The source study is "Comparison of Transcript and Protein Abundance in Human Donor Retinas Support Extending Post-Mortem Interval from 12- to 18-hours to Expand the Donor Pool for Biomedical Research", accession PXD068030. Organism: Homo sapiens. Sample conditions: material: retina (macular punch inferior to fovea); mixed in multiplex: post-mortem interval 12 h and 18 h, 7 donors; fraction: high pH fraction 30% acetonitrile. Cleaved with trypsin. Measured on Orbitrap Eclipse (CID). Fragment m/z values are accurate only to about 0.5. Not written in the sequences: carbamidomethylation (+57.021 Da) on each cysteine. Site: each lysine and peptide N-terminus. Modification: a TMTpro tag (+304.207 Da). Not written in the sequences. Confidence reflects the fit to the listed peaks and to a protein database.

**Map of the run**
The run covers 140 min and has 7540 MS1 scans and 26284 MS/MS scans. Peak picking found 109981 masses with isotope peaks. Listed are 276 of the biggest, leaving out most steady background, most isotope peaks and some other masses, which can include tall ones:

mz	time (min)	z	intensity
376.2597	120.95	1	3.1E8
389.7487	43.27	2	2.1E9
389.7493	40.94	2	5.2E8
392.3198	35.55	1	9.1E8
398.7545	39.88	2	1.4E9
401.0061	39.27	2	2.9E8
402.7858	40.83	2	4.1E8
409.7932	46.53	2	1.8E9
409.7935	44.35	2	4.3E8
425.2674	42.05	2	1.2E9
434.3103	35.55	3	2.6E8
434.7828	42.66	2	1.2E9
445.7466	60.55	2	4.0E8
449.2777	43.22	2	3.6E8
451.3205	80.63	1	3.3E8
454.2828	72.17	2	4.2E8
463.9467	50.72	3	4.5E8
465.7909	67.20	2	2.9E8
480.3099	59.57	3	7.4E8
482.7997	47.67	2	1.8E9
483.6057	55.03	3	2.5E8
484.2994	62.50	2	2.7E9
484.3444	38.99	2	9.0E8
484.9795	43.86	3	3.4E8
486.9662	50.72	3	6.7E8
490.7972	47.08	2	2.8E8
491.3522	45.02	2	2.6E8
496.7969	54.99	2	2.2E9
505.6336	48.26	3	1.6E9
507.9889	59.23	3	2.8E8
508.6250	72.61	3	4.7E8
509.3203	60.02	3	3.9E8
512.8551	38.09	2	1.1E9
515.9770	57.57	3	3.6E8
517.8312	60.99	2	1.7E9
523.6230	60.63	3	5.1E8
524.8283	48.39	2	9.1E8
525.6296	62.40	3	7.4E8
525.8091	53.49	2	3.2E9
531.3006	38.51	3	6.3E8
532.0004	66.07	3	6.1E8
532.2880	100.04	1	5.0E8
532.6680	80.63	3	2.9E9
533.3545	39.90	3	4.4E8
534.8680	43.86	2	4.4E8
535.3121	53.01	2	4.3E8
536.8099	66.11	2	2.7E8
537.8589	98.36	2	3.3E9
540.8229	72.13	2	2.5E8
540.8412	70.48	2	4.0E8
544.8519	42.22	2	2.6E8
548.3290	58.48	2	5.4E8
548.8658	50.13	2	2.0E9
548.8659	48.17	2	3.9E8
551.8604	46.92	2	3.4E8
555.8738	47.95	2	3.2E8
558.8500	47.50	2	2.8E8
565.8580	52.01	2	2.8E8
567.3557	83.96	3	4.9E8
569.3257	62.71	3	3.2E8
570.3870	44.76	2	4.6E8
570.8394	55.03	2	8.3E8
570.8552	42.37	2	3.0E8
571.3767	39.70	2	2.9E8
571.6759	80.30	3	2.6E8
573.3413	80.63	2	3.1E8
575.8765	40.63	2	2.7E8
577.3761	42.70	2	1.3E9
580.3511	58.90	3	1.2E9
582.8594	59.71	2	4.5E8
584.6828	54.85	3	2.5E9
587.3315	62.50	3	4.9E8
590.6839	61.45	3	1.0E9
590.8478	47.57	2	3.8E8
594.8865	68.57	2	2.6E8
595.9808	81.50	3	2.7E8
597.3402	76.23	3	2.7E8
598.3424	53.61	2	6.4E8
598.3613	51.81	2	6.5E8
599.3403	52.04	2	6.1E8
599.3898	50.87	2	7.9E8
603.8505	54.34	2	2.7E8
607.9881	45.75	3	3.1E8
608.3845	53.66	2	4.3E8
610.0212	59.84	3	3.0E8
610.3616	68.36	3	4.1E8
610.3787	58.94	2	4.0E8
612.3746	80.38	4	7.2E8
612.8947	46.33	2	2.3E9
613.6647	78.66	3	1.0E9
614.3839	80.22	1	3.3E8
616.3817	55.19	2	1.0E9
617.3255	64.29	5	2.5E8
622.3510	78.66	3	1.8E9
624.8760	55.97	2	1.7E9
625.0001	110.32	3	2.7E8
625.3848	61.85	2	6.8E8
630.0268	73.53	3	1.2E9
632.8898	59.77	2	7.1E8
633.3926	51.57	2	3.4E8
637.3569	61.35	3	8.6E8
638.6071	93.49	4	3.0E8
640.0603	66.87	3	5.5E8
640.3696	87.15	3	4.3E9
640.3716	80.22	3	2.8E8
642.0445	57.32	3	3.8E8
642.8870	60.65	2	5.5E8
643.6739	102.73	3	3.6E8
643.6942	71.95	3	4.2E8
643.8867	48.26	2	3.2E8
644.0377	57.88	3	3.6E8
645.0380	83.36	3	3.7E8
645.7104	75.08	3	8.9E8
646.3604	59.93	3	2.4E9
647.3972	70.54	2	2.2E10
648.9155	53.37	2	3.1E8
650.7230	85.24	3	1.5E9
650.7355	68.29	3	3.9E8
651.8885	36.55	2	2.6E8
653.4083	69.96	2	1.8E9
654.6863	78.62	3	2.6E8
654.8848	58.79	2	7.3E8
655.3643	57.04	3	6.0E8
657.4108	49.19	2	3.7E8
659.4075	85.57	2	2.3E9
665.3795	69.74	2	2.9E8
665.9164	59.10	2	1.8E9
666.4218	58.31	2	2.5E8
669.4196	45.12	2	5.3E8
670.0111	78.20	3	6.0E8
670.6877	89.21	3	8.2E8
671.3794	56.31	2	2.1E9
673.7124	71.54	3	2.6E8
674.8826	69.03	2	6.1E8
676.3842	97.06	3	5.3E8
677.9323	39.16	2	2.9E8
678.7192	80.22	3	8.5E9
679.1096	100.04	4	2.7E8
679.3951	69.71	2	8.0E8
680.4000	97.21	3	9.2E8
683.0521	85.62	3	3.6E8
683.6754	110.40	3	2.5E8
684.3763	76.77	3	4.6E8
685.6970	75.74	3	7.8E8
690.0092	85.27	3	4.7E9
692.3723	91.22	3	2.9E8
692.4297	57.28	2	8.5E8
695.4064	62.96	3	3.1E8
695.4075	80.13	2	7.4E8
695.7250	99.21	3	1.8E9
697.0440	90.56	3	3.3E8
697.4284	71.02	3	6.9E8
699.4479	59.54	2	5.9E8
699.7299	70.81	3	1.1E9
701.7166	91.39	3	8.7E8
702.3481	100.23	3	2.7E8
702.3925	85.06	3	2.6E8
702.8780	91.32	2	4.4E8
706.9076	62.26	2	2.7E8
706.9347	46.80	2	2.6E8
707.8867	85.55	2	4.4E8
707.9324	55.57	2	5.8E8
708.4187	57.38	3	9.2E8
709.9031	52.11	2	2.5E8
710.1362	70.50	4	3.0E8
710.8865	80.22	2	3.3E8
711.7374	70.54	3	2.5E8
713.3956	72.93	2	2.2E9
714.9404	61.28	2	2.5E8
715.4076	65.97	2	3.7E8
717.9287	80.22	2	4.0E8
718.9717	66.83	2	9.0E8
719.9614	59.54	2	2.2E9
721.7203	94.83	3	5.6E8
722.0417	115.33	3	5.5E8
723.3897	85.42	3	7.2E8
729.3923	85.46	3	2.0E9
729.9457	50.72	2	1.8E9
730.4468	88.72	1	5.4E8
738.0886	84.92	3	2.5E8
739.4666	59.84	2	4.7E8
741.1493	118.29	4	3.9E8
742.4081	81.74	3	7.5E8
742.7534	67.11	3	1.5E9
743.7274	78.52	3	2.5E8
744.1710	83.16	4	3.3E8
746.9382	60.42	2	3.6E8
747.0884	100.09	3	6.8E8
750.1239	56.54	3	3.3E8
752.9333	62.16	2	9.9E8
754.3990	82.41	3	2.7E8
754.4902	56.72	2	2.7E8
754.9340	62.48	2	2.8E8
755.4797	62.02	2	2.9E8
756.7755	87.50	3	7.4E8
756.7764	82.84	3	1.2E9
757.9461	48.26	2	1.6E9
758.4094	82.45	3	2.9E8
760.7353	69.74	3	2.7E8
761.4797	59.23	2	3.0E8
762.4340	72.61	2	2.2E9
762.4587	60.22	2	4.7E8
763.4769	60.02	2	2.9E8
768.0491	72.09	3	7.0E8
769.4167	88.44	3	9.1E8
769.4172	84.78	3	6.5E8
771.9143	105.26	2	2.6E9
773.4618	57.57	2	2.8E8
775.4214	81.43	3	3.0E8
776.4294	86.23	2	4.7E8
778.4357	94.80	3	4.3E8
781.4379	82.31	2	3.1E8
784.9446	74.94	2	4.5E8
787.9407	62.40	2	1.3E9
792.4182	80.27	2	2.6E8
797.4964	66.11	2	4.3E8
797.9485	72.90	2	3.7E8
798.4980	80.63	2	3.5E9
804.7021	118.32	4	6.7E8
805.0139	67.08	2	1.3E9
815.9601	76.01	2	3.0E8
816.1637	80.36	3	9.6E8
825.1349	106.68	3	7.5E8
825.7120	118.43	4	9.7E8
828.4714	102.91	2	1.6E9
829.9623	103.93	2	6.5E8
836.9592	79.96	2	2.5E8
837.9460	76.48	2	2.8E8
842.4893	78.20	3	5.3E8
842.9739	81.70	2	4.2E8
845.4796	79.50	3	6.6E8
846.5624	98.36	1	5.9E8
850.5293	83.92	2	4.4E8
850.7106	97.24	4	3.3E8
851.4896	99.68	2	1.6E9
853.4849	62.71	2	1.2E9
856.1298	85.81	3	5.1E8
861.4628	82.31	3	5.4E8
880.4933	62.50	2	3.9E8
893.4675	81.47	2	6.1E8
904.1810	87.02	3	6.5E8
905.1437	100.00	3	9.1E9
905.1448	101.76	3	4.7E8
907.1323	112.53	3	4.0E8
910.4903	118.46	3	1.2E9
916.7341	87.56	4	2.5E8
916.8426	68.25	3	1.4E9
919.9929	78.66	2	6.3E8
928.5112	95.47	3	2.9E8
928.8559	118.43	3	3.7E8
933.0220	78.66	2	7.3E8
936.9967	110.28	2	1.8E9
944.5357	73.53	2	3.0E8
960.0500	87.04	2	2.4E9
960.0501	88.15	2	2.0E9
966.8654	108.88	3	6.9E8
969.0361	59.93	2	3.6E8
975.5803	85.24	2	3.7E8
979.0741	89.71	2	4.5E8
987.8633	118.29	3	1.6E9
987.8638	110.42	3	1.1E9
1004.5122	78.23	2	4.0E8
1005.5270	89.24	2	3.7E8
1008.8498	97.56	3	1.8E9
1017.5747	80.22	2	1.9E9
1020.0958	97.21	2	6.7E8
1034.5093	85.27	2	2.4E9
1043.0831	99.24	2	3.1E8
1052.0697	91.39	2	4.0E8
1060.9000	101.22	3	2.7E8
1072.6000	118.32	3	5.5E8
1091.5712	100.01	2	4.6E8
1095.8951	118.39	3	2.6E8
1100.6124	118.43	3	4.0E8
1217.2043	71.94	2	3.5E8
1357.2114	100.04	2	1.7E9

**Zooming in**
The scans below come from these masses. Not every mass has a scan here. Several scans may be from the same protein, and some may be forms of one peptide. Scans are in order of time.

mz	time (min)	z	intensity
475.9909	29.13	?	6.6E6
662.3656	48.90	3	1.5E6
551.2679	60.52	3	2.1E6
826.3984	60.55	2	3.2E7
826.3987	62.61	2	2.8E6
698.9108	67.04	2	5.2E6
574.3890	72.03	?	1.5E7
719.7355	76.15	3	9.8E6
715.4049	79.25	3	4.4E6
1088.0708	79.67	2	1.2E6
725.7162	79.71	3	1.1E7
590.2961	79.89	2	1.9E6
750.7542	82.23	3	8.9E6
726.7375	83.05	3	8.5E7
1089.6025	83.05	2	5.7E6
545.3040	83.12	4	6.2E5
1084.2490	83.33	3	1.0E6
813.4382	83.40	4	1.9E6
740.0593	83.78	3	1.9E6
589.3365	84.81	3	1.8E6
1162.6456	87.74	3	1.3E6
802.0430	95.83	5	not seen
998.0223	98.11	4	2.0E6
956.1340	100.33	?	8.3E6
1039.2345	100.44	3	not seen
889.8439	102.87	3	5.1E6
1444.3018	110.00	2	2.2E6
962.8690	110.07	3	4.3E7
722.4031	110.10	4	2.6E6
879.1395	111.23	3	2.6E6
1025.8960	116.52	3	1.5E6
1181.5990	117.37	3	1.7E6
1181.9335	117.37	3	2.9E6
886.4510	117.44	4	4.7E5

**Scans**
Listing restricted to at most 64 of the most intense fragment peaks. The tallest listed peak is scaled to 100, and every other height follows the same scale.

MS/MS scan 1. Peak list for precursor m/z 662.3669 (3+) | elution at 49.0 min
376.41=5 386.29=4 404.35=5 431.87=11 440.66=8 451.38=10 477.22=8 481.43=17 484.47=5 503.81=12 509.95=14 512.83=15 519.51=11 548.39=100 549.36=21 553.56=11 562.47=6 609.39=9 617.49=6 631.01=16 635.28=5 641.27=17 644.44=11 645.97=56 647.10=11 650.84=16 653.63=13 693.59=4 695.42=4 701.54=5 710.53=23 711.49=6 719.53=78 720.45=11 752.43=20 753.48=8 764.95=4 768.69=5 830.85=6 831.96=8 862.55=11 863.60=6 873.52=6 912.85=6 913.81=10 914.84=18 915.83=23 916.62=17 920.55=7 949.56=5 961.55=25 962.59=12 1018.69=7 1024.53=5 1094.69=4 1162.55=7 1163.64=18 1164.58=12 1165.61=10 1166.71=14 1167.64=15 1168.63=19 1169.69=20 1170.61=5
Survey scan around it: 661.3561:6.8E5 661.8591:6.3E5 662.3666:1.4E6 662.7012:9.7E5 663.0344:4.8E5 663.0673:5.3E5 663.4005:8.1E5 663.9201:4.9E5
Best match: ALNCVVGSQGM(+15.99)PK
Confidence in the match: 99%
Protein: T-complex protein 1 subunit alpha (TCP1, P17987)
Explained peaks: 451.38 y1; 548.39 y2; 695.42 y3; 752.43 y4; 484.47 y6^2+; 1024.53 y7; 512.83 y7^2+; 562.47 y8^2+; 376.41 b1; 862.55 b5; 961.55 b6; 481.43 b6^2+; 1018.69 b7; 509.95 b7^2+; 617.49 b9^2+; 645.97 b10^2+; 719.53 b11^2+; 949.56 y6-H2O; 710.53 b11-H2O^2+; 553.56 b8^2+ or y8-H2O^2+; 549.36 y2 iso1; 753.48 y4 iso1; 863.60 b5 iso1; 962.59 b6 iso1

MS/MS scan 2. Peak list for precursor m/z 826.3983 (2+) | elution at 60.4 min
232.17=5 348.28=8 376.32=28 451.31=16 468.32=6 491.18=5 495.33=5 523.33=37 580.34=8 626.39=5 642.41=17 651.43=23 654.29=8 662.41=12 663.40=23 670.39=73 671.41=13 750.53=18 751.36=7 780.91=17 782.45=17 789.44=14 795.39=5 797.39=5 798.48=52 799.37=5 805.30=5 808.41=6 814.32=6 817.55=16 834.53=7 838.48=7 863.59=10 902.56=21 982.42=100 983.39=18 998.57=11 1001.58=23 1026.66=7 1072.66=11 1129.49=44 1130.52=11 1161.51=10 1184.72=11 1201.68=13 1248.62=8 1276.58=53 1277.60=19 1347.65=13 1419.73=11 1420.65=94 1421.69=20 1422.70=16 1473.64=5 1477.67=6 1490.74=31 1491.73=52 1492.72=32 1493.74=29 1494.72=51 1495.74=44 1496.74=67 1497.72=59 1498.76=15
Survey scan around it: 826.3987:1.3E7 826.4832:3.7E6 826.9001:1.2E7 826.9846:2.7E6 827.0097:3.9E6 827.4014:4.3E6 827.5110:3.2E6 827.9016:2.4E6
Best match: AFFPACYSGDGR
Confidence in the match: 99%
Protein: Vesicular inhibitory amino acid transporter (SLC32A1, Q9H598)
Explained peaks: 232.17 y2; 491.18 y5; 654.29 y6; 814.32 y7; 982.42 y9; 1129.49 y10; 1276.58 y11; 376.32 b1; 523.33 b2; 670.39 b3; 838.48 b5; 998.57 b6; 1161.51 b7; 1248.62 b8; 1420.65 b10; 1477.67 b11; 797.39 y7-NH3; 348.28 a1; 495.33 a2; 642.41 a3; 817.55 prec-H2O^2+; 671.41 b3 iso1; 983.39 y9 iso1; 1130.52 y10 iso1; 1277.60 y11 iso1; 1421.69 b10 iso1

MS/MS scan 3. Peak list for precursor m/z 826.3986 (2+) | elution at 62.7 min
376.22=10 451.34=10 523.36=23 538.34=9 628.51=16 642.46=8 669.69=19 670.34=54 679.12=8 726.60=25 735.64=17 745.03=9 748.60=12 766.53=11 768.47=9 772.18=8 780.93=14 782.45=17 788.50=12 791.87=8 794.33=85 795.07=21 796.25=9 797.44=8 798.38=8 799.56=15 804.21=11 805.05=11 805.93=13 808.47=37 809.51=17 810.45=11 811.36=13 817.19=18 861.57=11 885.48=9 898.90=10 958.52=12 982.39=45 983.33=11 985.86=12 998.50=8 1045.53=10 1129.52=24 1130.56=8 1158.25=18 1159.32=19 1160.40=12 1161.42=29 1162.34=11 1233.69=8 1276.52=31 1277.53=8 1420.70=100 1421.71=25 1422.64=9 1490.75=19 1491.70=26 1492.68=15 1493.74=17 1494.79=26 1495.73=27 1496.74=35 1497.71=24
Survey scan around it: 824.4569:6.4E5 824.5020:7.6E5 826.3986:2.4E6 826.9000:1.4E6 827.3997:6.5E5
The same precursor as scan 2, but 2 min later. Shared peaks include scan 2's b2, b3, b6, b7, b10, y9, y10 and y11.
Best match: AFFPACYSGDGR
Confidence in the match: 99%
Protein: Vesicular inhibitory amino acid transporter (SLC32A1, Q9H598)
Explained peaks: 885.48 y8; 982.39 y9; 1129.52 y10; 1276.52 y11; 376.22 b1; 523.36 b2; 670.34 b3; 998.50 b6; 1161.42 b7; 1420.70 b10; 642.46 a3; 817.19 prec-H2O^2+; 983.33 y9 iso1; 1130.56 y10 iso1; 1162.34 b7 iso1; 1277.53 y11 iso1; 1421.71 b10 iso1

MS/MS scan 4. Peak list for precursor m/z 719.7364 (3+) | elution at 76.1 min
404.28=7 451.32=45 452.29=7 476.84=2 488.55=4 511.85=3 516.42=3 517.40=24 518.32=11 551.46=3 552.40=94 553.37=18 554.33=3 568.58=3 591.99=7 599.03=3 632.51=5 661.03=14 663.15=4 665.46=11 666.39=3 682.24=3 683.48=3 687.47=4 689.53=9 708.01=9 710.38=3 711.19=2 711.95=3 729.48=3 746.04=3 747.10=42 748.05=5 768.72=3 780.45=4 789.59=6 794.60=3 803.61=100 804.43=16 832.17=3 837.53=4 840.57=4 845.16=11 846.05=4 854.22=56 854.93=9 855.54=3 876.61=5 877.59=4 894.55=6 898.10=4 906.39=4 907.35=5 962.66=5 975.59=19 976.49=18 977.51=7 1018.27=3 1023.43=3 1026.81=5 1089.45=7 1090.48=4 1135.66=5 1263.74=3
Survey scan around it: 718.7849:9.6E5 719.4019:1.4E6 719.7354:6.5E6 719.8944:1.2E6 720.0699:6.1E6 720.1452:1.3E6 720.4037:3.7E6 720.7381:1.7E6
Best match: VIPDFVCQGGDITK
Confidence in the match: 99%
Protein: E3 SUMO-protein ligase RanBP2 (RANBP2, P49792)
Explained peaks: 451.32 y1; 552.40 y2; 665.46 y3; 780.45 y4; 837.53 y5; 894.55 y6; 511.85 y7^2+; 591.99 y8^2+; 404.28 b1; 517.40 b2; 729.48 b4; 975.59 b6; 1135.66 b7; 661.03 b9^2+; 689.53 b10^2+; 747.10 b11^2+; 803.61 b12^2+; 854.22 b13^2+; 845.16 b13-H2O^2+; 452.29 y1 iso1; 518.32 b2 iso1; 553.37 y2 iso1; 666.39 y3 iso1

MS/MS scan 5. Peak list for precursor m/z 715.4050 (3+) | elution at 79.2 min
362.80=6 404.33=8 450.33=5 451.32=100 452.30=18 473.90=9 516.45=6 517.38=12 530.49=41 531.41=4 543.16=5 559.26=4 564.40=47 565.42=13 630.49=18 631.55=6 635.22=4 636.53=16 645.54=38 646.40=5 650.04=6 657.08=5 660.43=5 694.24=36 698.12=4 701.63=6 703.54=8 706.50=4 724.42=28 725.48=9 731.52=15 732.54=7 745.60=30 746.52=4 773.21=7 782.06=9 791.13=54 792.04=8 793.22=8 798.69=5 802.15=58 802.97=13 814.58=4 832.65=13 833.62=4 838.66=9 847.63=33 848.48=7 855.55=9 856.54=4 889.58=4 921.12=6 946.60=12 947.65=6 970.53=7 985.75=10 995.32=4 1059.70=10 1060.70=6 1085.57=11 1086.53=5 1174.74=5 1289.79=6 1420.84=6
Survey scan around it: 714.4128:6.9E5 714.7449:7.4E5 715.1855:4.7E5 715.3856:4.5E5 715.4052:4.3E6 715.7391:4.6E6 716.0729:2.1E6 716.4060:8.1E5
Best match: VILTTGGIDDMCLK
Confidence in the match: 99%
Protein: T-complex protein 1 subunit alpha (TCP1, P17987)
Explained peaks: 451.32 y1; 564.40 y2; 724.42 y3; 362.80 y3^2+; 855.55 y4; 970.53 y5; 1085.57 y6; 657.08 y9^2+; 404.33 b1; 517.38 b2; 630.49 b3; 731.52 b4; 832.65 b5; 889.58 b6; 946.60 b7; 473.90 b7^2+; 1059.70 b8; 530.49 b8^2+; 1174.74 b9; 1289.79 b10; 645.54 b10^2+; 1420.84 b11; 791.13 b12^2+; 847.63 b13^2+; 706.50 y3-H2O; 636.53 b10-H2O^2+; 782.06 b12-H2O^2+; 838.66 b13-H2O^2+; 703.54 a4; 452.30 y1 iso1; 565.42 y2 iso1; 631.55 b3 iso1; 725.48 y3 iso1; 732.54 b4 iso1; 833.62 b5 iso1; 856.54 y4 iso1; 947.65 b7 iso1; 1060.70 b8 iso1; 1086.53 y6 iso1

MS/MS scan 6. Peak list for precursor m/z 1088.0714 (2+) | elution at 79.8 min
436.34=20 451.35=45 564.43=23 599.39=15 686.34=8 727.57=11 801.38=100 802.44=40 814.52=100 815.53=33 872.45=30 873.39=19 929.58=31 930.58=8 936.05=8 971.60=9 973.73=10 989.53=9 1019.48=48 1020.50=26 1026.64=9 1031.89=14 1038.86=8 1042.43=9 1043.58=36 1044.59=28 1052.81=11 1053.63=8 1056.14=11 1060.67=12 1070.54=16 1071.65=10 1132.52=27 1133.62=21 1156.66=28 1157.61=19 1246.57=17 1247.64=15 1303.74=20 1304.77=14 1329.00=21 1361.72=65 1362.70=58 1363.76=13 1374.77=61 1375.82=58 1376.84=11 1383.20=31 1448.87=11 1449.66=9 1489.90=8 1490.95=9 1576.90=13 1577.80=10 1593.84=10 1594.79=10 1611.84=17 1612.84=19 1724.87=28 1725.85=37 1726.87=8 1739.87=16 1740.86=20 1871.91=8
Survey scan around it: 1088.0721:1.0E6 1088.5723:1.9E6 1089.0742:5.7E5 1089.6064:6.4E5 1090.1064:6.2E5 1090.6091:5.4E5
Best match: MYSDAFLNDSYLK
Confidence in the match: 99%
Protein: Cohesin subunit SA-2 (STAG2, Q8N3U4) (or a close relative)
Explained peaks: 451.35 y1; 564.43 y2; 727.57 y3; 814.52 y4; 929.58 y5; 1043.58 y6; 1156.66 y7; 1303.74 y8; 1374.77 y9; 1489.90 y10; 1576.90 y11; 1739.87 y12; 436.34 b1; 599.39 b2; 686.34 b3; 801.38 b4; 872.45 b5; 1019.48 b6; 1132.52 b7; 1246.57 b8; 1361.72 b9; 1611.84 b11; 1724.87 b12; 1026.64 y6-NH3; 1594.79 b11-NH3; 802.44 b4 iso1; 815.53 y4 iso1; 873.39 b5 iso1; 930.58 y5 iso1; 1020.50 b6 iso1; 1044.59 y6 iso1; 1133.62 b7 iso1; 1157.61 y7 iso1; 1247.64 b8 iso1; 1304.77 y8 iso1; 1362.70 b9 iso1; 1375.82 y9 iso1; 1490.95 y10 iso1; 1577.80 y11 iso1; 1612.84 b11 iso1; 1725.85 b12 iso1; 1740.86 y12 iso1

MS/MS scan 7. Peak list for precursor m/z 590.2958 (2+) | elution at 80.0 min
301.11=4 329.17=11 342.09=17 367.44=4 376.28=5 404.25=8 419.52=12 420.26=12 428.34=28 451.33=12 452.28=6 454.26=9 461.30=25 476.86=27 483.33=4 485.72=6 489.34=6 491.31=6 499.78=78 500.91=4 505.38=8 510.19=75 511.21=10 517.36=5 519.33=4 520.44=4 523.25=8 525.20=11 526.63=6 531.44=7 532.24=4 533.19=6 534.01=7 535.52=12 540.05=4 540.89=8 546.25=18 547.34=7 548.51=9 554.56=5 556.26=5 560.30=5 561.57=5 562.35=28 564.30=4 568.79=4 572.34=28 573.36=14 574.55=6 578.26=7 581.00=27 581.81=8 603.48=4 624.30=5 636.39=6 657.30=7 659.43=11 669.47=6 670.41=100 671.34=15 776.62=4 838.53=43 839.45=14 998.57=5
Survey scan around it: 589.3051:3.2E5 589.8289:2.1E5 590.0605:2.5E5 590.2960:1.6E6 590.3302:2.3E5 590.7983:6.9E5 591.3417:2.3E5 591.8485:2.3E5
Against scan 2, this peptide measures about 472.20 Da lighter. Recurring here: scan 2's b1, b2, b3, b5 and b6. Moved by the same mass: that scan's y7 to 342.09 (y2 here), y9 to 510.19 (y4 here), y10 to 657.30 (y5 here).
Best match: AFFPACY
Confidence in the match: 95%
Protein: Vesicular inhibitory amino acid transporter (SLC32A1, Q9H598)
Explained peaks: 342.09 y2; 510.19 y4; 657.30 y5; 376.28 b1; 523.25 b2; 670.41 b3; 838.53 b5; 998.57 b6; 505.38 b2-H2O; 511.21 y4 iso1; 671.34 b3 iso1; 839.45 b5 iso1

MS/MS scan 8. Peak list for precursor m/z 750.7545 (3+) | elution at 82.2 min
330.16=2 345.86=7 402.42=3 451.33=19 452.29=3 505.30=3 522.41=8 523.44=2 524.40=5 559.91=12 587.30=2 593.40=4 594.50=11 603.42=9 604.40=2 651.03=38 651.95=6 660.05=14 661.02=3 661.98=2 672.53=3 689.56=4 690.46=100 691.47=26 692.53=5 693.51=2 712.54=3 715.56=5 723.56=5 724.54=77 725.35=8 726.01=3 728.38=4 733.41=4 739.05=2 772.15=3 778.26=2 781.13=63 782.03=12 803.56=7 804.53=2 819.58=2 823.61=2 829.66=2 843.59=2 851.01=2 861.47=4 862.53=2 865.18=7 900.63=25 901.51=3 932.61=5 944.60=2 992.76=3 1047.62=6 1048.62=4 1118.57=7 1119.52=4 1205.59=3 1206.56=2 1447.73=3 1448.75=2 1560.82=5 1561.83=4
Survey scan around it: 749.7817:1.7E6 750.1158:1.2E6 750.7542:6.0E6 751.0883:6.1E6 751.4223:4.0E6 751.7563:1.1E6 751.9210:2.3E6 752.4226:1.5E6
Best match: AEPMQWASLELPAAK
Confidence in the match: 99%
Protein: Cysteine and histidine-rich domain-containing protein 1 (CHORDC1, Q9UHD1)
Explained peaks: 451.33 y1; 522.41 y2; 593.40 y3; 690.46 y4; 345.86 y4^2+; 803.56 y5; 402.42 y5^2+; 932.61 y6; 505.30 b2; 733.41 b4; 861.47 b5; 1047.62 b6; 1118.57 b7; 559.91 b7^2+; 1205.59 b8; 603.42 b8^2+; 660.05 b9^2+; 1447.73 b10; 724.54 b10^2+; 1560.82 b11; 781.13 b11^2+; 829.66 b12^2+; 900.63 b14^2+; 672.53 y4-H2O; 594.50 b8-H2O^2+; 651.03 b9-H2O^2+; 452.29 y1 iso1; 691.47 y4 iso1; 804.53 y5 iso1; 862.53 b5 iso1; 1048.62 b6 iso1; 1119.52 b7 iso1; 1206.56 b8 iso1; 1448.75 b10 iso1; 1561.83 b11 iso1

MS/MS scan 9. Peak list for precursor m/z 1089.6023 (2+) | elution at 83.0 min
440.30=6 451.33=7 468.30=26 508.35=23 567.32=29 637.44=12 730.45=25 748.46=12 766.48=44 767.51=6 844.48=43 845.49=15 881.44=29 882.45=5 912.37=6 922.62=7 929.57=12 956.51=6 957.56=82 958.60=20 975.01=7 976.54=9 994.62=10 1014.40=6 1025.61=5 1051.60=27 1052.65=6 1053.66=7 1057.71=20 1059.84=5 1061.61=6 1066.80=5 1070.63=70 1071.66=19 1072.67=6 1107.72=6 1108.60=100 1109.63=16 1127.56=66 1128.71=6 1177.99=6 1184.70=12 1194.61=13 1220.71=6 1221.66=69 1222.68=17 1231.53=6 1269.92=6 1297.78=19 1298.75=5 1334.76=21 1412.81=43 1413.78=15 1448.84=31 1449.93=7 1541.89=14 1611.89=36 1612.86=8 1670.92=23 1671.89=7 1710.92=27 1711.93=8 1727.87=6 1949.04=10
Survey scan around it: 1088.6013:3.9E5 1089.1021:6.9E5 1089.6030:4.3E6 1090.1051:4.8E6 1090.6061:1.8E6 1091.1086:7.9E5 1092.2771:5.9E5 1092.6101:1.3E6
Best match: YVYNIIGGLDEEGK
Confidence in the match: 99%
Protein: Proteasome subunit beta type-1 (PSMB1, P20618)
Explained peaks: 451.33 y1; 508.35 y2; 637.44 y3; 766.48 y4; 881.44 y5; 994.62 y6; 1051.60 y7; 1108.60 y8; 1221.66 y9; 1334.76 y10; 1448.84 y11; 1611.89 y12; 1710.92 y13; 468.30 b1; 567.32 b2; 730.45 b3; 844.48 b4; 957.56 b5; 1070.63 b6; 1127.56 b7; 1184.70 b8; 1297.78 b9; 1412.81 b10; 1541.89 b11; 1670.92 b12; 1727.87 b13; 748.46 y4-H2O; 976.54 y6-H2O; 1053.66 b6-NH3; 440.30 a1; 929.57 a5; 767.51 y4 iso1; 845.49 b4 iso1; 882.45 y5 iso1; 958.60 b5 iso1; 1071.66 b6 iso1; 1128.71 b7 iso1; 1222.68 y9 iso1; 1298.75 b9 iso1; 1413.78 b10 iso1; 1449.93 y11 iso1; 1612.86 y12 iso1; 1671.89 b12 iso1; 1711.93 y13 iso1

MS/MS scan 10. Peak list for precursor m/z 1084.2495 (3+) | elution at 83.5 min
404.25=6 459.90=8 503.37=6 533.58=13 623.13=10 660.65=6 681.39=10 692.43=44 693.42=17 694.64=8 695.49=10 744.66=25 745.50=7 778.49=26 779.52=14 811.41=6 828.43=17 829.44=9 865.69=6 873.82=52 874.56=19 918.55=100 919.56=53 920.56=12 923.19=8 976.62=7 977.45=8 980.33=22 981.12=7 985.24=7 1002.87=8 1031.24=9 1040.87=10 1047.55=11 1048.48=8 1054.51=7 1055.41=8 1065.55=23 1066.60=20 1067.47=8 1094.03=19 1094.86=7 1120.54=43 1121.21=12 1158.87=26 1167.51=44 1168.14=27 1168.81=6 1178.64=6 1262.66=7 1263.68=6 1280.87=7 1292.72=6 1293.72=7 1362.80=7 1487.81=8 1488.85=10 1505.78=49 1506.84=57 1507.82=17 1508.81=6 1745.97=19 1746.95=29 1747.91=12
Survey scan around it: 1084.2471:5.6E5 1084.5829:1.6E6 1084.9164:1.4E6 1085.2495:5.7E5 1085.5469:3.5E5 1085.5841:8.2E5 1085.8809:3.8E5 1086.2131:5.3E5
Best match: VVGSMPTAGSAGSVPENLNLFPEPGSK
Confidence in the match: 99%
Protein: Stromal membrane-associated protein 2 (SMAP2, Q8WU79)
Explained peaks: 692.43 y4; 918.55 y6; 459.90 y6^2+; 1065.55 y7; 533.58 y7^2+; 1178.64 y8; 1292.72 y9; 1745.97 y13; 873.82 y13^2+; 923.19 y14^2+; 404.25 b1; 503.37 b2; 778.49 b5; 976.62 b7; 1047.55 b8; 1262.66 b11; 1505.78 b14; 980.33 b18^2+; 1167.51 b21^2+; 1293.72 y23-H2O^2+; 1487.81 b14-H2O; 744.66 b14-H2O^2+; 693.42 y4 iso1; 779.52 b5 iso1; 919.56 y6 iso1; 1048.48 b8 iso1; 1066.60 y7 iso1; 1263.68 b11 iso1; 1506.84 b14 iso1

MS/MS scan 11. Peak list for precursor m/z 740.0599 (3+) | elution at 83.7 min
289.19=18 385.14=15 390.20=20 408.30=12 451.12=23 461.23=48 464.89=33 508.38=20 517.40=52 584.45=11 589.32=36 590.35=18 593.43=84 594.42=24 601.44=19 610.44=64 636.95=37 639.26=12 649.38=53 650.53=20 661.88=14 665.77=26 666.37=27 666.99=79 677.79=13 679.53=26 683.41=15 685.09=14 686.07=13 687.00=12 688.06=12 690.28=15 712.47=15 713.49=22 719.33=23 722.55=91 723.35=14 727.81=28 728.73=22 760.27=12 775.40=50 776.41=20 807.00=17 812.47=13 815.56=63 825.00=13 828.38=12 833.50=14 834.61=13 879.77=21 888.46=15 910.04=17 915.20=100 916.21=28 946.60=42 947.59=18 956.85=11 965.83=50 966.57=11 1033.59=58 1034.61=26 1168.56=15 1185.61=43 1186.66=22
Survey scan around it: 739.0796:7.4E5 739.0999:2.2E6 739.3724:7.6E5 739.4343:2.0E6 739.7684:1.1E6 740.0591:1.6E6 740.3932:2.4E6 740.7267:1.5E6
Best match: VNMPSLSPAELWQATNR
Confidence in the match: 99%
Protein: Probable proline--tRNA ligase, mitochondrial (PARS2, Q7L3T8)
Explained peaks: 289.19 y2; 390.20 y3; 461.23 y4; 589.32 y5; 775.40 y6; 888.46 y7; 1185.61 y10; 593.43 y10^2+; 636.95 y11^2+; 649.38 b3; 833.50 b5; 946.60 b6; 1033.59 b7; 601.44 b9^2+; 722.55 b11^2+; 815.56 b12^2+; 879.77 b13^2+; 915.20 b14^2+; 965.83 b15^2+; 1168.56 y10-NH3; 584.45 y10-H2O^2+; 713.49 b11-H2O^2+; 590.35 y5 iso1; 650.53 b3 iso1; 776.41 y6 iso1; 947.59 b6 iso1; 1034.61 b7 iso1; 1186.66 y10 iso1

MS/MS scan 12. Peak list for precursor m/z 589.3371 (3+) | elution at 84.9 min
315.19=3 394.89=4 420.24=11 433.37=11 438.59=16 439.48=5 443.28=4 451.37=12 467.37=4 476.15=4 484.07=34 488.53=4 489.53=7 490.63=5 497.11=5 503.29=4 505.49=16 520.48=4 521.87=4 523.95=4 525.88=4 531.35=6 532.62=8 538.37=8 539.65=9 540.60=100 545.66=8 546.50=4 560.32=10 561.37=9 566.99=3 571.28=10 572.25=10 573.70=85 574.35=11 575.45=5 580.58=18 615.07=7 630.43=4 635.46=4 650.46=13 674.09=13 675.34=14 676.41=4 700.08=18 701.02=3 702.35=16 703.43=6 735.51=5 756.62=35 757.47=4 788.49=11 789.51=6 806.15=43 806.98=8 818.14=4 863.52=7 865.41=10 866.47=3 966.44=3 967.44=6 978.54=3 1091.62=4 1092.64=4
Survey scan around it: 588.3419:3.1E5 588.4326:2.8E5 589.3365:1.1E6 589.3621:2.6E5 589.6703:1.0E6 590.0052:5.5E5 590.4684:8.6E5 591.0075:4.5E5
Best match: DPANYILHAVLVH
Confidence in the match: 99%
Protein: Ubiquitin carboxyl-terminal hydrolase 7 (USP7, Q93009)
Explained peaks: 467.37 y4; 538.37 y5; 675.34 y6; 788.49 y7; 394.89 y7^2+; 451.37 y8^2+; 674.09 y12^2+; 420.24 b1; 702.35 b4; 865.41 b5; 433.37 b5^2+; 978.54 b6; 1091.62 b7; 650.46 b9^2+; 700.08 b10^2+; 756.62 b11^2+; 806.15 b12^2+; 560.32 a3; 676.41 y6 iso1; 703.43 b4 iso1; 789.51 y7 iso1; 866.47 b5 iso1

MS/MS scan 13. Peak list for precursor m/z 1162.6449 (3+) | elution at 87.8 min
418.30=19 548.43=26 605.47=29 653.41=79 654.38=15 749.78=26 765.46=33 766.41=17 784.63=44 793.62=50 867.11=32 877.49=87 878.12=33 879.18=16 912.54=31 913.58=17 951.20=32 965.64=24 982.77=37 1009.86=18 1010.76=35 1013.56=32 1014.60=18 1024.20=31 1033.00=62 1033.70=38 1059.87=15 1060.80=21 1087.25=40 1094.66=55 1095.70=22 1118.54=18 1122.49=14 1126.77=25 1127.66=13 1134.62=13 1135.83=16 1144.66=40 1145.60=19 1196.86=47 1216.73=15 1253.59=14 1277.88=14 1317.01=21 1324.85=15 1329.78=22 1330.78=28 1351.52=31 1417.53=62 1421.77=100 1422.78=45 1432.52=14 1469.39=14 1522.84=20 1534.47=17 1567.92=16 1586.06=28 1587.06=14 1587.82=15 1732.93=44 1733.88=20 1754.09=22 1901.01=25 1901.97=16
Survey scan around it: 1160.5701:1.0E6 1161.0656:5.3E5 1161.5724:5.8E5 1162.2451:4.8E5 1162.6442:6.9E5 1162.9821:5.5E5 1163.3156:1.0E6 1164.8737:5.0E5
Best match: IKDEPPPLSPAPLTPATPSSLDPFFSR
Confidence in the match: 90%
Protein: E3 ubiquitin-protein ligase HUWE1 (HUWE1, Q7Z6Z7)
Explained peaks: 653.41 y5; 1253.59 y11; 1324.85 y12; 1421.77 y13; 1522.84 y14; 1732.93 y16; 867.11 y16^2+; 1901.01 y18; 951.20 y18^2+; 1196.86 y23^2+; 418.30 b1; 965.64 b3; 1094.66 b4; 1586.06 b9; 793.62 b9^2+; 1754.09 b11; 877.49 b11^2+; 982.77 b13^2+; 1033.00 b14^2+; 1417.53 b22^2+; 1134.62 y10-H2O; 1567.92 b9-H2O; 654.38 y5 iso1; 1095.70 b4 iso1; 1422.78 y13 iso1; 1587.06 b9 iso1; 1733.88 y16 iso1; 1901.97 y18 iso1

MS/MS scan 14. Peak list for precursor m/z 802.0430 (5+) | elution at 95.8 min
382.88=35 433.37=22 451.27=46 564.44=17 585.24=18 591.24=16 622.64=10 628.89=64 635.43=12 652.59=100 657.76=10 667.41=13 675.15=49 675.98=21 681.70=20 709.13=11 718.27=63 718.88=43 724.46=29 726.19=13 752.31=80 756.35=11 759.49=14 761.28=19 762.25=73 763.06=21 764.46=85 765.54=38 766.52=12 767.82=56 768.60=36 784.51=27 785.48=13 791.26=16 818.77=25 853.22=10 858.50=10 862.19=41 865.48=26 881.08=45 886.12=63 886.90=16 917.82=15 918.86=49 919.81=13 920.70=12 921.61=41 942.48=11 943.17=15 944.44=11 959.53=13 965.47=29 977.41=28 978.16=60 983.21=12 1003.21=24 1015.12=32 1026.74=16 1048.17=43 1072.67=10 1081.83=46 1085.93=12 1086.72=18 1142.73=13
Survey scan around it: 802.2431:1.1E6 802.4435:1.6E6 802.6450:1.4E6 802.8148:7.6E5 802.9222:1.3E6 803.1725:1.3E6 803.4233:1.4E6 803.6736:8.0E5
Best match: KILGQEGDASYLASEISTWDGVIVTPSEK
Confidence in the match: 99%
Protein: Interleukin enhancer-binding factor 2 (ILF2, Q12905)
Explained peaks: 451.27 y1; 667.41 y3; 764.46 y4; 382.88 y4^2+; 865.48 y5; 675.15 y10^2+; 862.19 y13^2+; 918.86 y14^2+; 983.21 y15^2+; 1026.74 y16^2+; 761.28 b9^2+; 886.12 b11^2+; 942.48 b12^2+; 978.16 b13^2+; 1142.73 b16^2+; 433.37 y5^2+ or y1-H2O; 765.54 y4 iso1

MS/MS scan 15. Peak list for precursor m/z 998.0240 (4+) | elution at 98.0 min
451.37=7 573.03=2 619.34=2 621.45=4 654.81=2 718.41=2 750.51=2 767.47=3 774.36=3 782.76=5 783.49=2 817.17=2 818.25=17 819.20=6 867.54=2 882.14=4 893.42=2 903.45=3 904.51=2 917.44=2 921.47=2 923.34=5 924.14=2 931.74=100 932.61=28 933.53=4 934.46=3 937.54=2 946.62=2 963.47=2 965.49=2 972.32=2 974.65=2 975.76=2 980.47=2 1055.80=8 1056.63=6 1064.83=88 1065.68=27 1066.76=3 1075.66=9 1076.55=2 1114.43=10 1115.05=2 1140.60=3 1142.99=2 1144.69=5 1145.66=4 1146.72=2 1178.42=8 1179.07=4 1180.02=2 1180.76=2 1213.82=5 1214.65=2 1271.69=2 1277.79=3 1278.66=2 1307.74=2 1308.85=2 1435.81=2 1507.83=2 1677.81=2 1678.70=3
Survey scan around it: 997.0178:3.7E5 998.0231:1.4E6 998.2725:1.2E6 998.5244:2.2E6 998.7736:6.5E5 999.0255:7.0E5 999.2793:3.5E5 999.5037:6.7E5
Best match: ILWNAEIYQQAQVPSVDCQSFLETNEGLK
Confidence in the match: 90%
Protein: Trimethyllysine dioxygenase, mitochondrial (TMLHE, Q9NVH6)
Explained peaks: 451.37 y1; 621.45 y3; 965.49 y6; 1064.83 y16^2+; 1114.43 y17^2+; 1178.42 y18^2+; 1213.82 y19^2+; 1277.79 y20^2+; 1144.69 b7; 1307.74 b8; 1435.81 b9; 818.25 b11^2+; 931.74 b13^2+; 1308.85 b8 iso1

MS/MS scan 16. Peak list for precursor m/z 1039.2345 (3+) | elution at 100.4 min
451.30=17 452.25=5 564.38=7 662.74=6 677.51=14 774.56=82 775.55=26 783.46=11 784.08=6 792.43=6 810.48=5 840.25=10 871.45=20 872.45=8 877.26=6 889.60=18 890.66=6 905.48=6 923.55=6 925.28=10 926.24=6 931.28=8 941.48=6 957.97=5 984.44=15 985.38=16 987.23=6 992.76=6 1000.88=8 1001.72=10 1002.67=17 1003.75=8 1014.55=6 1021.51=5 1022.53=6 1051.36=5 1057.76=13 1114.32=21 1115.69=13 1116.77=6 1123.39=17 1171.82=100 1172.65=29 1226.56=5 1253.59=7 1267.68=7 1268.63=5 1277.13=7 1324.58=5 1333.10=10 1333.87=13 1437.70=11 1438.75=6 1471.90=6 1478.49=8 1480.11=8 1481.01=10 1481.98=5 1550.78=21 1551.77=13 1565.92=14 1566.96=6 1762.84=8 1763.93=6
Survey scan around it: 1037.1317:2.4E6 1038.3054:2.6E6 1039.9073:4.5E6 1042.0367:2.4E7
Best match: FCSGDLGPEGILPDTHLLDPLLK
Confidence in the match: 90%
Protein: Long-chain fatty acid transport protein 1 (SLC27A1, Q6PCB7)
Explained peaks: 451.30 y1; 564.38 y2; 677.51 y3; 774.56 y4; 889.60 y5; 1002.67 y6; 1115.69 y7; 1565.92 y11; 783.46 y11^2+; 840.25 y12^2+; 925.28 y14^2+; 1123.39 y18^2+; 871.45 b5; 984.44 b6; 1324.58 b10; 1437.70 b11; 1550.78 b12; 1762.84 b14; 1171.82 b19^2+; 1277.13 b21^2+; 923.55 b15-H2O^2+; 1057.76 b17^2+ or y17-H2O^2+; 1114.32 b18^2+ or y18-H2O^2+; 1333.10 b22^2+ or y22^2+; 775.55 y4 iso1; 872.45 b5 iso1; 890.66 y5 iso1; 1003.75 y6 iso1; 1116.77 y7 iso1; 1438.75 b11 iso1; 1551.77 b12 iso1; 1566.96 y11 iso1; 1763.93 b14 iso1

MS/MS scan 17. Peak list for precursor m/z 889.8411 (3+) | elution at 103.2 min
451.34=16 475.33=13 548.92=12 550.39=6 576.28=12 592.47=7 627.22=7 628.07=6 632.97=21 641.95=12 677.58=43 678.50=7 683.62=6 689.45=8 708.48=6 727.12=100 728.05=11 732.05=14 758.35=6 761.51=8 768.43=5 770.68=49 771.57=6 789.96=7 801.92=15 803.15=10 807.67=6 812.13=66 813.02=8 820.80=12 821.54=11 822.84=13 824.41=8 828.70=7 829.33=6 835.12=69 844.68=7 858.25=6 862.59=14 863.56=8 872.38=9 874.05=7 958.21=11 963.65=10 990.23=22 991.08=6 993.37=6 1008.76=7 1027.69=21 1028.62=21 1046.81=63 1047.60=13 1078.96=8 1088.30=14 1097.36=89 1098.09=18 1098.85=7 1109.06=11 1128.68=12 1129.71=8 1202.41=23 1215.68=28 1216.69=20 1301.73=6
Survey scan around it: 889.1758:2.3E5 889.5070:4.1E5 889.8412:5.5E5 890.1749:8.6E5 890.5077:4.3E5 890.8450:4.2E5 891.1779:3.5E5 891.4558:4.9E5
Best match: QNHVVDVSVAVSTPAGLITPIVF
Confidence in the match: 99%
Protein: Dihydrolipoyllysine-residue acetyltransferase component of pyruvate dehydrogenase complex, mitochondrial (DLAT, P10515)
Explained peaks: 475.33 y4; 576.28 y5; 689.45 y6; 1027.69 y10; 1128.68 y11; 1215.68 y12; 548.92 b7^2+; 592.47 b8^2+; 641.95 b9^2+; 677.58 b10^2+; 727.12 b11^2+; 770.68 b12^2+; 820.80 b13^2+; 990.23 b17^2+; 1046.81 b18^2+; 1097.36 b19^2+; 1202.41 b21^2+; 761.51 b12-H2O^2+; 812.13 b13-H2O^2+; 1088.30 b19-H2O^2+; 1129.71 y11 iso1; 1216.69 y12 iso1

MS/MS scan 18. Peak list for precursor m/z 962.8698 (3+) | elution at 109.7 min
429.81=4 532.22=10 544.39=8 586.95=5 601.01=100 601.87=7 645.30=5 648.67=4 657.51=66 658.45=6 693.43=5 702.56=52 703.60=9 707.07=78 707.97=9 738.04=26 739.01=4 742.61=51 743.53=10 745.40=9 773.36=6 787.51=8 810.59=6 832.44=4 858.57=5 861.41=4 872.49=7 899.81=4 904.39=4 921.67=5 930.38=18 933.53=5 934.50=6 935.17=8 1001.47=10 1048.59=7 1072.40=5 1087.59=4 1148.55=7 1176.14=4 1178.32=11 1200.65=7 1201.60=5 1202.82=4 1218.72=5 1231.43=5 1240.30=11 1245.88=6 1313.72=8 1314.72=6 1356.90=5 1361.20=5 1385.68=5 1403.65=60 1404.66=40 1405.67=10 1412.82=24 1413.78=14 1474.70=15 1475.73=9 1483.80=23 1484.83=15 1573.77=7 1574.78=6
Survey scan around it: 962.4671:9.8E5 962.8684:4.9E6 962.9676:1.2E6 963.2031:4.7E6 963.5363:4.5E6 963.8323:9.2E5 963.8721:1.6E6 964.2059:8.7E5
Best match: INNVIDNLIVAPGTFEVQIEEVR
Confidence in the match: 99%
Protein: Interleukin enhancer-binding factor 2 (ILF2, Q12905)
Explained peaks: 532.22 y4; 645.30 y5; 773.36 y6; 872.49 y7; 1001.47 y8; 1148.55 y9; 1403.65 y12; 702.56 y12^2+; 1474.70 y13; 738.04 y13^2+; 1573.77 y14; 787.51 y14^2+; 745.40 b4; 858.57 b5; 1087.59 b7; 1200.65 b8; 601.01 b8^2+; 1313.72 b9; 657.51 b9^2+; 1412.82 b10; 707.07 b10^2+; 1483.80 b11; 742.61 b11^2+; 1356.90 b22^2+; 1385.68 y12-H2O; 693.43 y12-H2O^2+; 810.59 b13-H2O^2+; 934.50 b15-H2O^2+; 1048.59 b17-H2O^2+; 1178.32 y21^2+ or b19^2+; 1201.60 b8 iso1; 1314.72 b9 iso1; 1404.66 y12 iso1; 1413.78 b10 iso1; 1475.73 y13 iso1; 1484.83 b11 iso1; 1574.78 y14 iso1

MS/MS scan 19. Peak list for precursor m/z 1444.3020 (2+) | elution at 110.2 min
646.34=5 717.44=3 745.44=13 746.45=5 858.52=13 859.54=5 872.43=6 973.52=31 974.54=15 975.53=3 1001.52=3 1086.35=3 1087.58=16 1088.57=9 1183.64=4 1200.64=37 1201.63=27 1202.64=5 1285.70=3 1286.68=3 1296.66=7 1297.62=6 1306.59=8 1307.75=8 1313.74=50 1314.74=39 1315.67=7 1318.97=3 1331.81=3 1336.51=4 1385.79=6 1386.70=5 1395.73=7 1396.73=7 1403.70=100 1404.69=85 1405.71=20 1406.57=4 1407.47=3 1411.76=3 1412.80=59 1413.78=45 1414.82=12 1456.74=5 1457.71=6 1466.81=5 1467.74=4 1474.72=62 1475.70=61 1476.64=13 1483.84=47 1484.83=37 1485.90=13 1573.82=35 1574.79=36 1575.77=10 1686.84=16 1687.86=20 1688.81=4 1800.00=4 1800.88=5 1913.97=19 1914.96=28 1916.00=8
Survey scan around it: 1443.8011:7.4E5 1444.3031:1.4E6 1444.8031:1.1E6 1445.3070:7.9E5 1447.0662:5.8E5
Best match: INNVIDNLIVAPGTFEVQIEEVR at M+1
Confidence in the match: 99%
Protein: Interleukin enhancer-binding factor 2 (ILF2, Q12905)
Explained peaks: 872.43 y7; 1001.52 y8; 1306.59 y11; 1403.70 y12; 1474.72 y13; 1573.82 y14; 1686.84 y15; 1800.00 y16; 1913.97 y17; 646.34 b3; 745.44 b4; 858.52 b5; 973.52 b6; 1087.58 b7; 1200.64 b8; 1313.74 b9; 1412.80 b10; 1483.84 b11; 1385.79 y12-H2O; 1456.74 y13-H2O; 1457.71 y13-NH3; 1183.64 b8-NH3; 1296.66 b9-NH3; 1395.73 b10-NH3; 1466.81 b11-NH3; 717.44 a4; 1285.70 a9; 746.45 b4 iso1; 859.54 b5 iso1; 974.54 b6 iso1; 1088.57 b7 iso1; 1201.63 b8 iso1; 1297.62 b9-NH3 iso1; 1307.75 y11 iso1; 1314.74 b9 iso1; 1396.73 b10-NH3 iso1; 1404.69 y12 iso1; 1413.78 b10 iso1; 1467.74 b11-NH3 iso1; 1475.70 y13 iso1; 1484.83 b11 iso1; 1574.79 y14 iso1; 1687.86 y15 iso1; 1800.88 y16 iso1

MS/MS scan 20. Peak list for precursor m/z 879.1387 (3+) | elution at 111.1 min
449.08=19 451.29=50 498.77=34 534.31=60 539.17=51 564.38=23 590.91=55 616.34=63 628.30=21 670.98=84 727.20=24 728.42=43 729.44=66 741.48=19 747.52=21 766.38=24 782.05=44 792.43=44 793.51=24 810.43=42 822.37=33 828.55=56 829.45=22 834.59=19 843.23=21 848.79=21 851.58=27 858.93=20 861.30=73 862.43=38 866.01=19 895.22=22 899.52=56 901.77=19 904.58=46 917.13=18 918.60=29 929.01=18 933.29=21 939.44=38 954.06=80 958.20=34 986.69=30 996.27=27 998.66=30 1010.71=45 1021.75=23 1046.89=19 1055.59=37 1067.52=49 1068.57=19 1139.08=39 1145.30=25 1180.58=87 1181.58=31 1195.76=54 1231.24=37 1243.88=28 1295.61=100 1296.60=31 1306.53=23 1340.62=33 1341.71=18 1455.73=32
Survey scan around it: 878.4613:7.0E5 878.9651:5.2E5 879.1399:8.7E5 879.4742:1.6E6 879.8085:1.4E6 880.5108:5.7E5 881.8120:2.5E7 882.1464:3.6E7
Best match: DSWVFGAIDPTSGVAVLQEIAR
Confidence in the match: 99%
Protein: N-acetylated-alpha-linked acidic dipeptidase 2 (NAALAD2, Q9Y3Q0)
Explained peaks: 616.34 y5; 729.44 y6; 828.55 y7; 899.52 y8; 998.66 y9; 1055.59 y10; 1340.62 y13; 670.98 y13^2+; 1455.73 y14; 728.42 y14^2+; 848.79 y17^2+; 792.43 b4; 939.44 b5; 1067.52 b7; 1180.58 b8; 1295.61 b9; 747.52 b11^2+; 904.58 b15^2+; 954.06 b16^2+; 1010.71 b17^2+; 1139.08 b19^2+; 1195.76 b20^2+; 1231.24 b21^2+; 782.05 b12-H2O^2+; 810.43 b13-H2O^2+ or y7-H2O; 793.51 b4 iso1; 829.45 y7 iso1; 1068.57 b7 iso1; 1181.58 b8 iso1; 1296.60 b9 iso1; 1341.71 y13 iso1

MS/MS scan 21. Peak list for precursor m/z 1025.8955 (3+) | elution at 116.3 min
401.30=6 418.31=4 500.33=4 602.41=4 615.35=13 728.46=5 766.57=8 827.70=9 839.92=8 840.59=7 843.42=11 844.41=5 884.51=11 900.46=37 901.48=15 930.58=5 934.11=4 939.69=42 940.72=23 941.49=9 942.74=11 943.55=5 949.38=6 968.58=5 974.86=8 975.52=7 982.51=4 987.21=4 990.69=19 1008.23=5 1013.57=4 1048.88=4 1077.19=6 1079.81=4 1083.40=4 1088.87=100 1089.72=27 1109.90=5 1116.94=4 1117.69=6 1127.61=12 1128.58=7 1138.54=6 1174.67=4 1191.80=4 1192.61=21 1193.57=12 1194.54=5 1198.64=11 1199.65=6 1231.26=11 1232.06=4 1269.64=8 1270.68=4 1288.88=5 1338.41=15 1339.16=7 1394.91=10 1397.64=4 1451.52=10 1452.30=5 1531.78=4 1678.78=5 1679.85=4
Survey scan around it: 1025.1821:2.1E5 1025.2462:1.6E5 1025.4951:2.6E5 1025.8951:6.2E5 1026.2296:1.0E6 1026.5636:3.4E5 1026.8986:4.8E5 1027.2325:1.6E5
Best match: IALSLM(+15.99)DQPELFQAANLGDLDVLLR
Confidence in the match: 99%
Protein: PEX5-related protein (PEX5L, Q8IYB4)
Explained peaks: 401.30 y3; 500.33 y4; 615.35 y5; 728.46 y6; 843.42 y7; 900.46 y8; 1013.57 y9; 1127.61 y10; 1198.64 y11; 1269.64 y12; 1397.64 y13; 942.74 y17^2+; 418.31 b1; 602.41 b3; 1192.61 b8; 1531.78 b11; 766.57 b11^2+; 1678.78 b12; 839.92 b12^2+; 939.69 b14^2+; 974.86 b15^2+; 1088.87 b17^2+; 1231.26 b20^2+; 1288.88 b21^2+; 1338.41 b22^2+; 1394.91 b23^2+; 1451.52 b24^2+; 930.58 b14-H2O^2+; 844.41 y7 iso1; 901.48 y8 iso1; 1193.57 b8 iso1; 1199.65 y11 iso1; 1270.68 y12 iso1; 1679.85 b12 iso1

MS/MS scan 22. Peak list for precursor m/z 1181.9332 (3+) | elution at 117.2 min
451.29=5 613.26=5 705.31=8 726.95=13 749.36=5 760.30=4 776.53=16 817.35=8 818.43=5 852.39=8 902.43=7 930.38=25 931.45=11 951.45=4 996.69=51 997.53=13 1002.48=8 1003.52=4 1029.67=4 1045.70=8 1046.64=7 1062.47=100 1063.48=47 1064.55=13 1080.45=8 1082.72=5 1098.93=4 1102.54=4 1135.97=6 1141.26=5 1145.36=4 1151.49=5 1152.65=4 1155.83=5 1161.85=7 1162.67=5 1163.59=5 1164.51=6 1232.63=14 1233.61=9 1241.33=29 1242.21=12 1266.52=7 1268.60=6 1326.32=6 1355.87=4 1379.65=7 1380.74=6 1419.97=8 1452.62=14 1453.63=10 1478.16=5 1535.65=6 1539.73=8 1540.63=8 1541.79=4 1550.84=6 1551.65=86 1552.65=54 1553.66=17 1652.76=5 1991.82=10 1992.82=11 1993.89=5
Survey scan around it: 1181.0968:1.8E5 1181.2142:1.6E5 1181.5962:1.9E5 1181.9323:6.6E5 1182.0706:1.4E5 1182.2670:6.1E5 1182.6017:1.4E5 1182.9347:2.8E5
Best match: QTSGATTEADWVPLELCFGIPLFSSELNR at M+1
Confidence in the match: 99%
Protein: Protein FAM91A1 (FAM91A1, Q658Y4)
Explained peaks: 705.31 y6; 852.39 y7; 1062.47 y9; 1232.63 y11; 1379.65 y12; 1539.73 y13; 1652.76 y14; 996.69 y17^2+; 749.36 b5; 951.45 b7; 1080.45 b8; 1151.49 b9; 1266.52 b10; 1452.62 b11; 726.95 b11^2+; 1551.65 b12; 776.53 b12^2+; 1002.48 b16^2+; 1082.72 b17^2+; 1241.33 b20^2+; 1063.48 y9 iso1; 1152.65 b9 iso1; 1233.61 y11 iso1; 1380.74 y12 iso1; 1453.63 b11 iso1; 1540.63 y13 iso1; 1552.65 b12 iso1

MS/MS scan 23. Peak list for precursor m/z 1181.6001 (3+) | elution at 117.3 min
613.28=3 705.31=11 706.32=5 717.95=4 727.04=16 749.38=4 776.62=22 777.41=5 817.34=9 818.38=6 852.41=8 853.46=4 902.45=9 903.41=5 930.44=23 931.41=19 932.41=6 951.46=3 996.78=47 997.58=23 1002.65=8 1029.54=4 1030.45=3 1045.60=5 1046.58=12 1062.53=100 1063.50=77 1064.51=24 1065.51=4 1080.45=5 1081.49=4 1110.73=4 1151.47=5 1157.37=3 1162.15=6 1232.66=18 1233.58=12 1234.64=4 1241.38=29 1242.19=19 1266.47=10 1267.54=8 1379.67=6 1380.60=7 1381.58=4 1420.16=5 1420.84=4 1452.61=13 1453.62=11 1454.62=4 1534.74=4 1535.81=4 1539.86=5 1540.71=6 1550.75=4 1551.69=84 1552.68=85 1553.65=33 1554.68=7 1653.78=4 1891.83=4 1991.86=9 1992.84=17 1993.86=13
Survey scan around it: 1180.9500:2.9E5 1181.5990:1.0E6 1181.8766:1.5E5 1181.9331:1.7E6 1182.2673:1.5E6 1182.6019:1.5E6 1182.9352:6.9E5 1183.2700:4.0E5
Best match: QTSGATTEADWVPLELCFGIPLFSSELNR
Confidence in the match: 90%
Protein: Protein FAM91A1 (FAM91A1, Q658Y4)
Explained peaks: 705.31 y6; 852.41 y7; 1062.53 y9; 1232.66 y11; 1379.67 y12; 1991.86 y17; 996.78 y17^2+; 749.38 b5; 951.46 b7; 1080.45 b8; 1151.47 b9; 1266.47 b10; 1452.61 b11; 727.04 b11^2+; 1551.69 b12; 776.62 b12^2+; 1002.65 b16^2+; 1241.38 b20^2+; 1534.74 b12-NH3; 706.32 y6 iso1; 853.46 y7 iso1; 1063.50 y9 iso1; 1081.49 b8 iso1; 1233.58 y11 iso1; 1267.54 b10 iso1; 1453.62 b11 iso1; 1535.81 b12-NH3 iso1; 1552.68 b12 iso1

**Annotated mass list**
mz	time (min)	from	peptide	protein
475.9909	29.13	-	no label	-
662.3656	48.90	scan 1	ALNCVVGSQGM(+15.99)PK	TCP1
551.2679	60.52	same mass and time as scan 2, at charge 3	AFFPACYSGDGR	SLC32A1
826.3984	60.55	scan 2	AFFPACYSGDGR	SLC32A1
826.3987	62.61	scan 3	AFFPACYSGDGR	SLC32A1
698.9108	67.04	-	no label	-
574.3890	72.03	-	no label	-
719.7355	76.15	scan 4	VIPDFVCQGGDITK	RANBP2
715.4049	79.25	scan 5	VILTTGGIDDMCLK	TCP1
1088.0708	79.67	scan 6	MYSDAFLNDSYLK	STAG2 (or a close relative)
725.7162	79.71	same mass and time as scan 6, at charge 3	MYSDAFLNDSYLK	STAG2 (or a close relative)
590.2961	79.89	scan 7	AFFPACY	SLC32A1
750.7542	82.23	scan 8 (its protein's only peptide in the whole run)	AEPMQWASLELPAAK	CHORDC1 (rests on one peptide)
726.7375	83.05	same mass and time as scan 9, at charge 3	YVYNIIGGLDEEGK	PSMB1
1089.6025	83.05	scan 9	YVYNIIGGLDEEGK	PSMB1
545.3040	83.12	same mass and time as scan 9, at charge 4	YVYNIIGGLDEEGK	PSMB1
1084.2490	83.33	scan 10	VVGSMPTAGSAGSVPENLNLFPEPGSK	SMAP2
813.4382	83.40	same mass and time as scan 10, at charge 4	VVGSMPTAGSAGSVPENLNLFPEPGSK	SMAP2
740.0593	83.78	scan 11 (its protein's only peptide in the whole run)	VNMPSLSPAELWQATNR	PARS2 (rests on one peptide)
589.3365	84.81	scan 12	DPANYILHAVLVH	USP7
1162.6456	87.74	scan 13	IKDEPPPLSPAPLTPATPSSLDPFFSR	HUWE1
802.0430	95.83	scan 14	KILGQEGDASYLASEISTWDGVIVTPSEK	ILF2
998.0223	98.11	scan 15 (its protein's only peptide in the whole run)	ILWNAEIYQQAQVPSVDCQSFLETNEGLK	TMLHE (rests on one peptide)
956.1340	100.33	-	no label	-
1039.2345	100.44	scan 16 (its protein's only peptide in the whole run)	FCSGDLGPEGILPDTHLLDPLLK	SLC27A1 (rests on one peptide)
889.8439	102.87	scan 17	QNHVVDVSVAVSTPAGLITPIVF	DLAT
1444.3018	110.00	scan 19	INNVIDNLIVAPGTFEVQIEEVR at M+1	ILF2
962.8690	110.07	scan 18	INNVIDNLIVAPGTFEVQIEEVR	ILF2
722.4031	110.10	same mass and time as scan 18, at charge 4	INNVIDNLIVAPGTFEVQIEEVR	ILF2
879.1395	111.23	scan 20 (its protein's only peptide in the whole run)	DSWVFGAIDPTSGVAVLQEIAR	NAALAD2 (rests on one peptide)
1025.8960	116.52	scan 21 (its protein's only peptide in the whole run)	IALSLM(+15.99)DQPELFQAANLGDLDVLLR	PEX5L (rests on one peptide)
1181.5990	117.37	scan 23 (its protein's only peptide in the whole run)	QTSGATTEADWVPLELCFGIPLFSSELNR	FAM91A1 (rests on one peptide)
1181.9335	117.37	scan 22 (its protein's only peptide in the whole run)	QTSGATTEADWVPLELCFGIPLFSSELNR at M+1	FAM91A1 (rests on one peptide)
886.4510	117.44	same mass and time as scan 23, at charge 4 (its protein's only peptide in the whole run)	QTSGATTEADWVPLELCFGIPLFSSELNR	FAM91A1 (rests on one peptide)

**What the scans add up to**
- Scans 1 and 5: 2 peptides of T-complex protein 1 subunit alpha (TCP1, P17987). These scans cover residues 215-227 and 285-298 of its 556 residues.
- Scans 2, 3 and 7: 2 peptides of Vesicular inhibitory amino acid transporter (SLC32A1, Q9H598). These scans cover residues 416-427 of its 525 residues.
- Scans 14, 18 and 19: 2 peptides of Interleukin enhancer-binding factor 2 (ILF2, Q12905). These scans cover residues 81-103 and 328-356 of its 390 residues.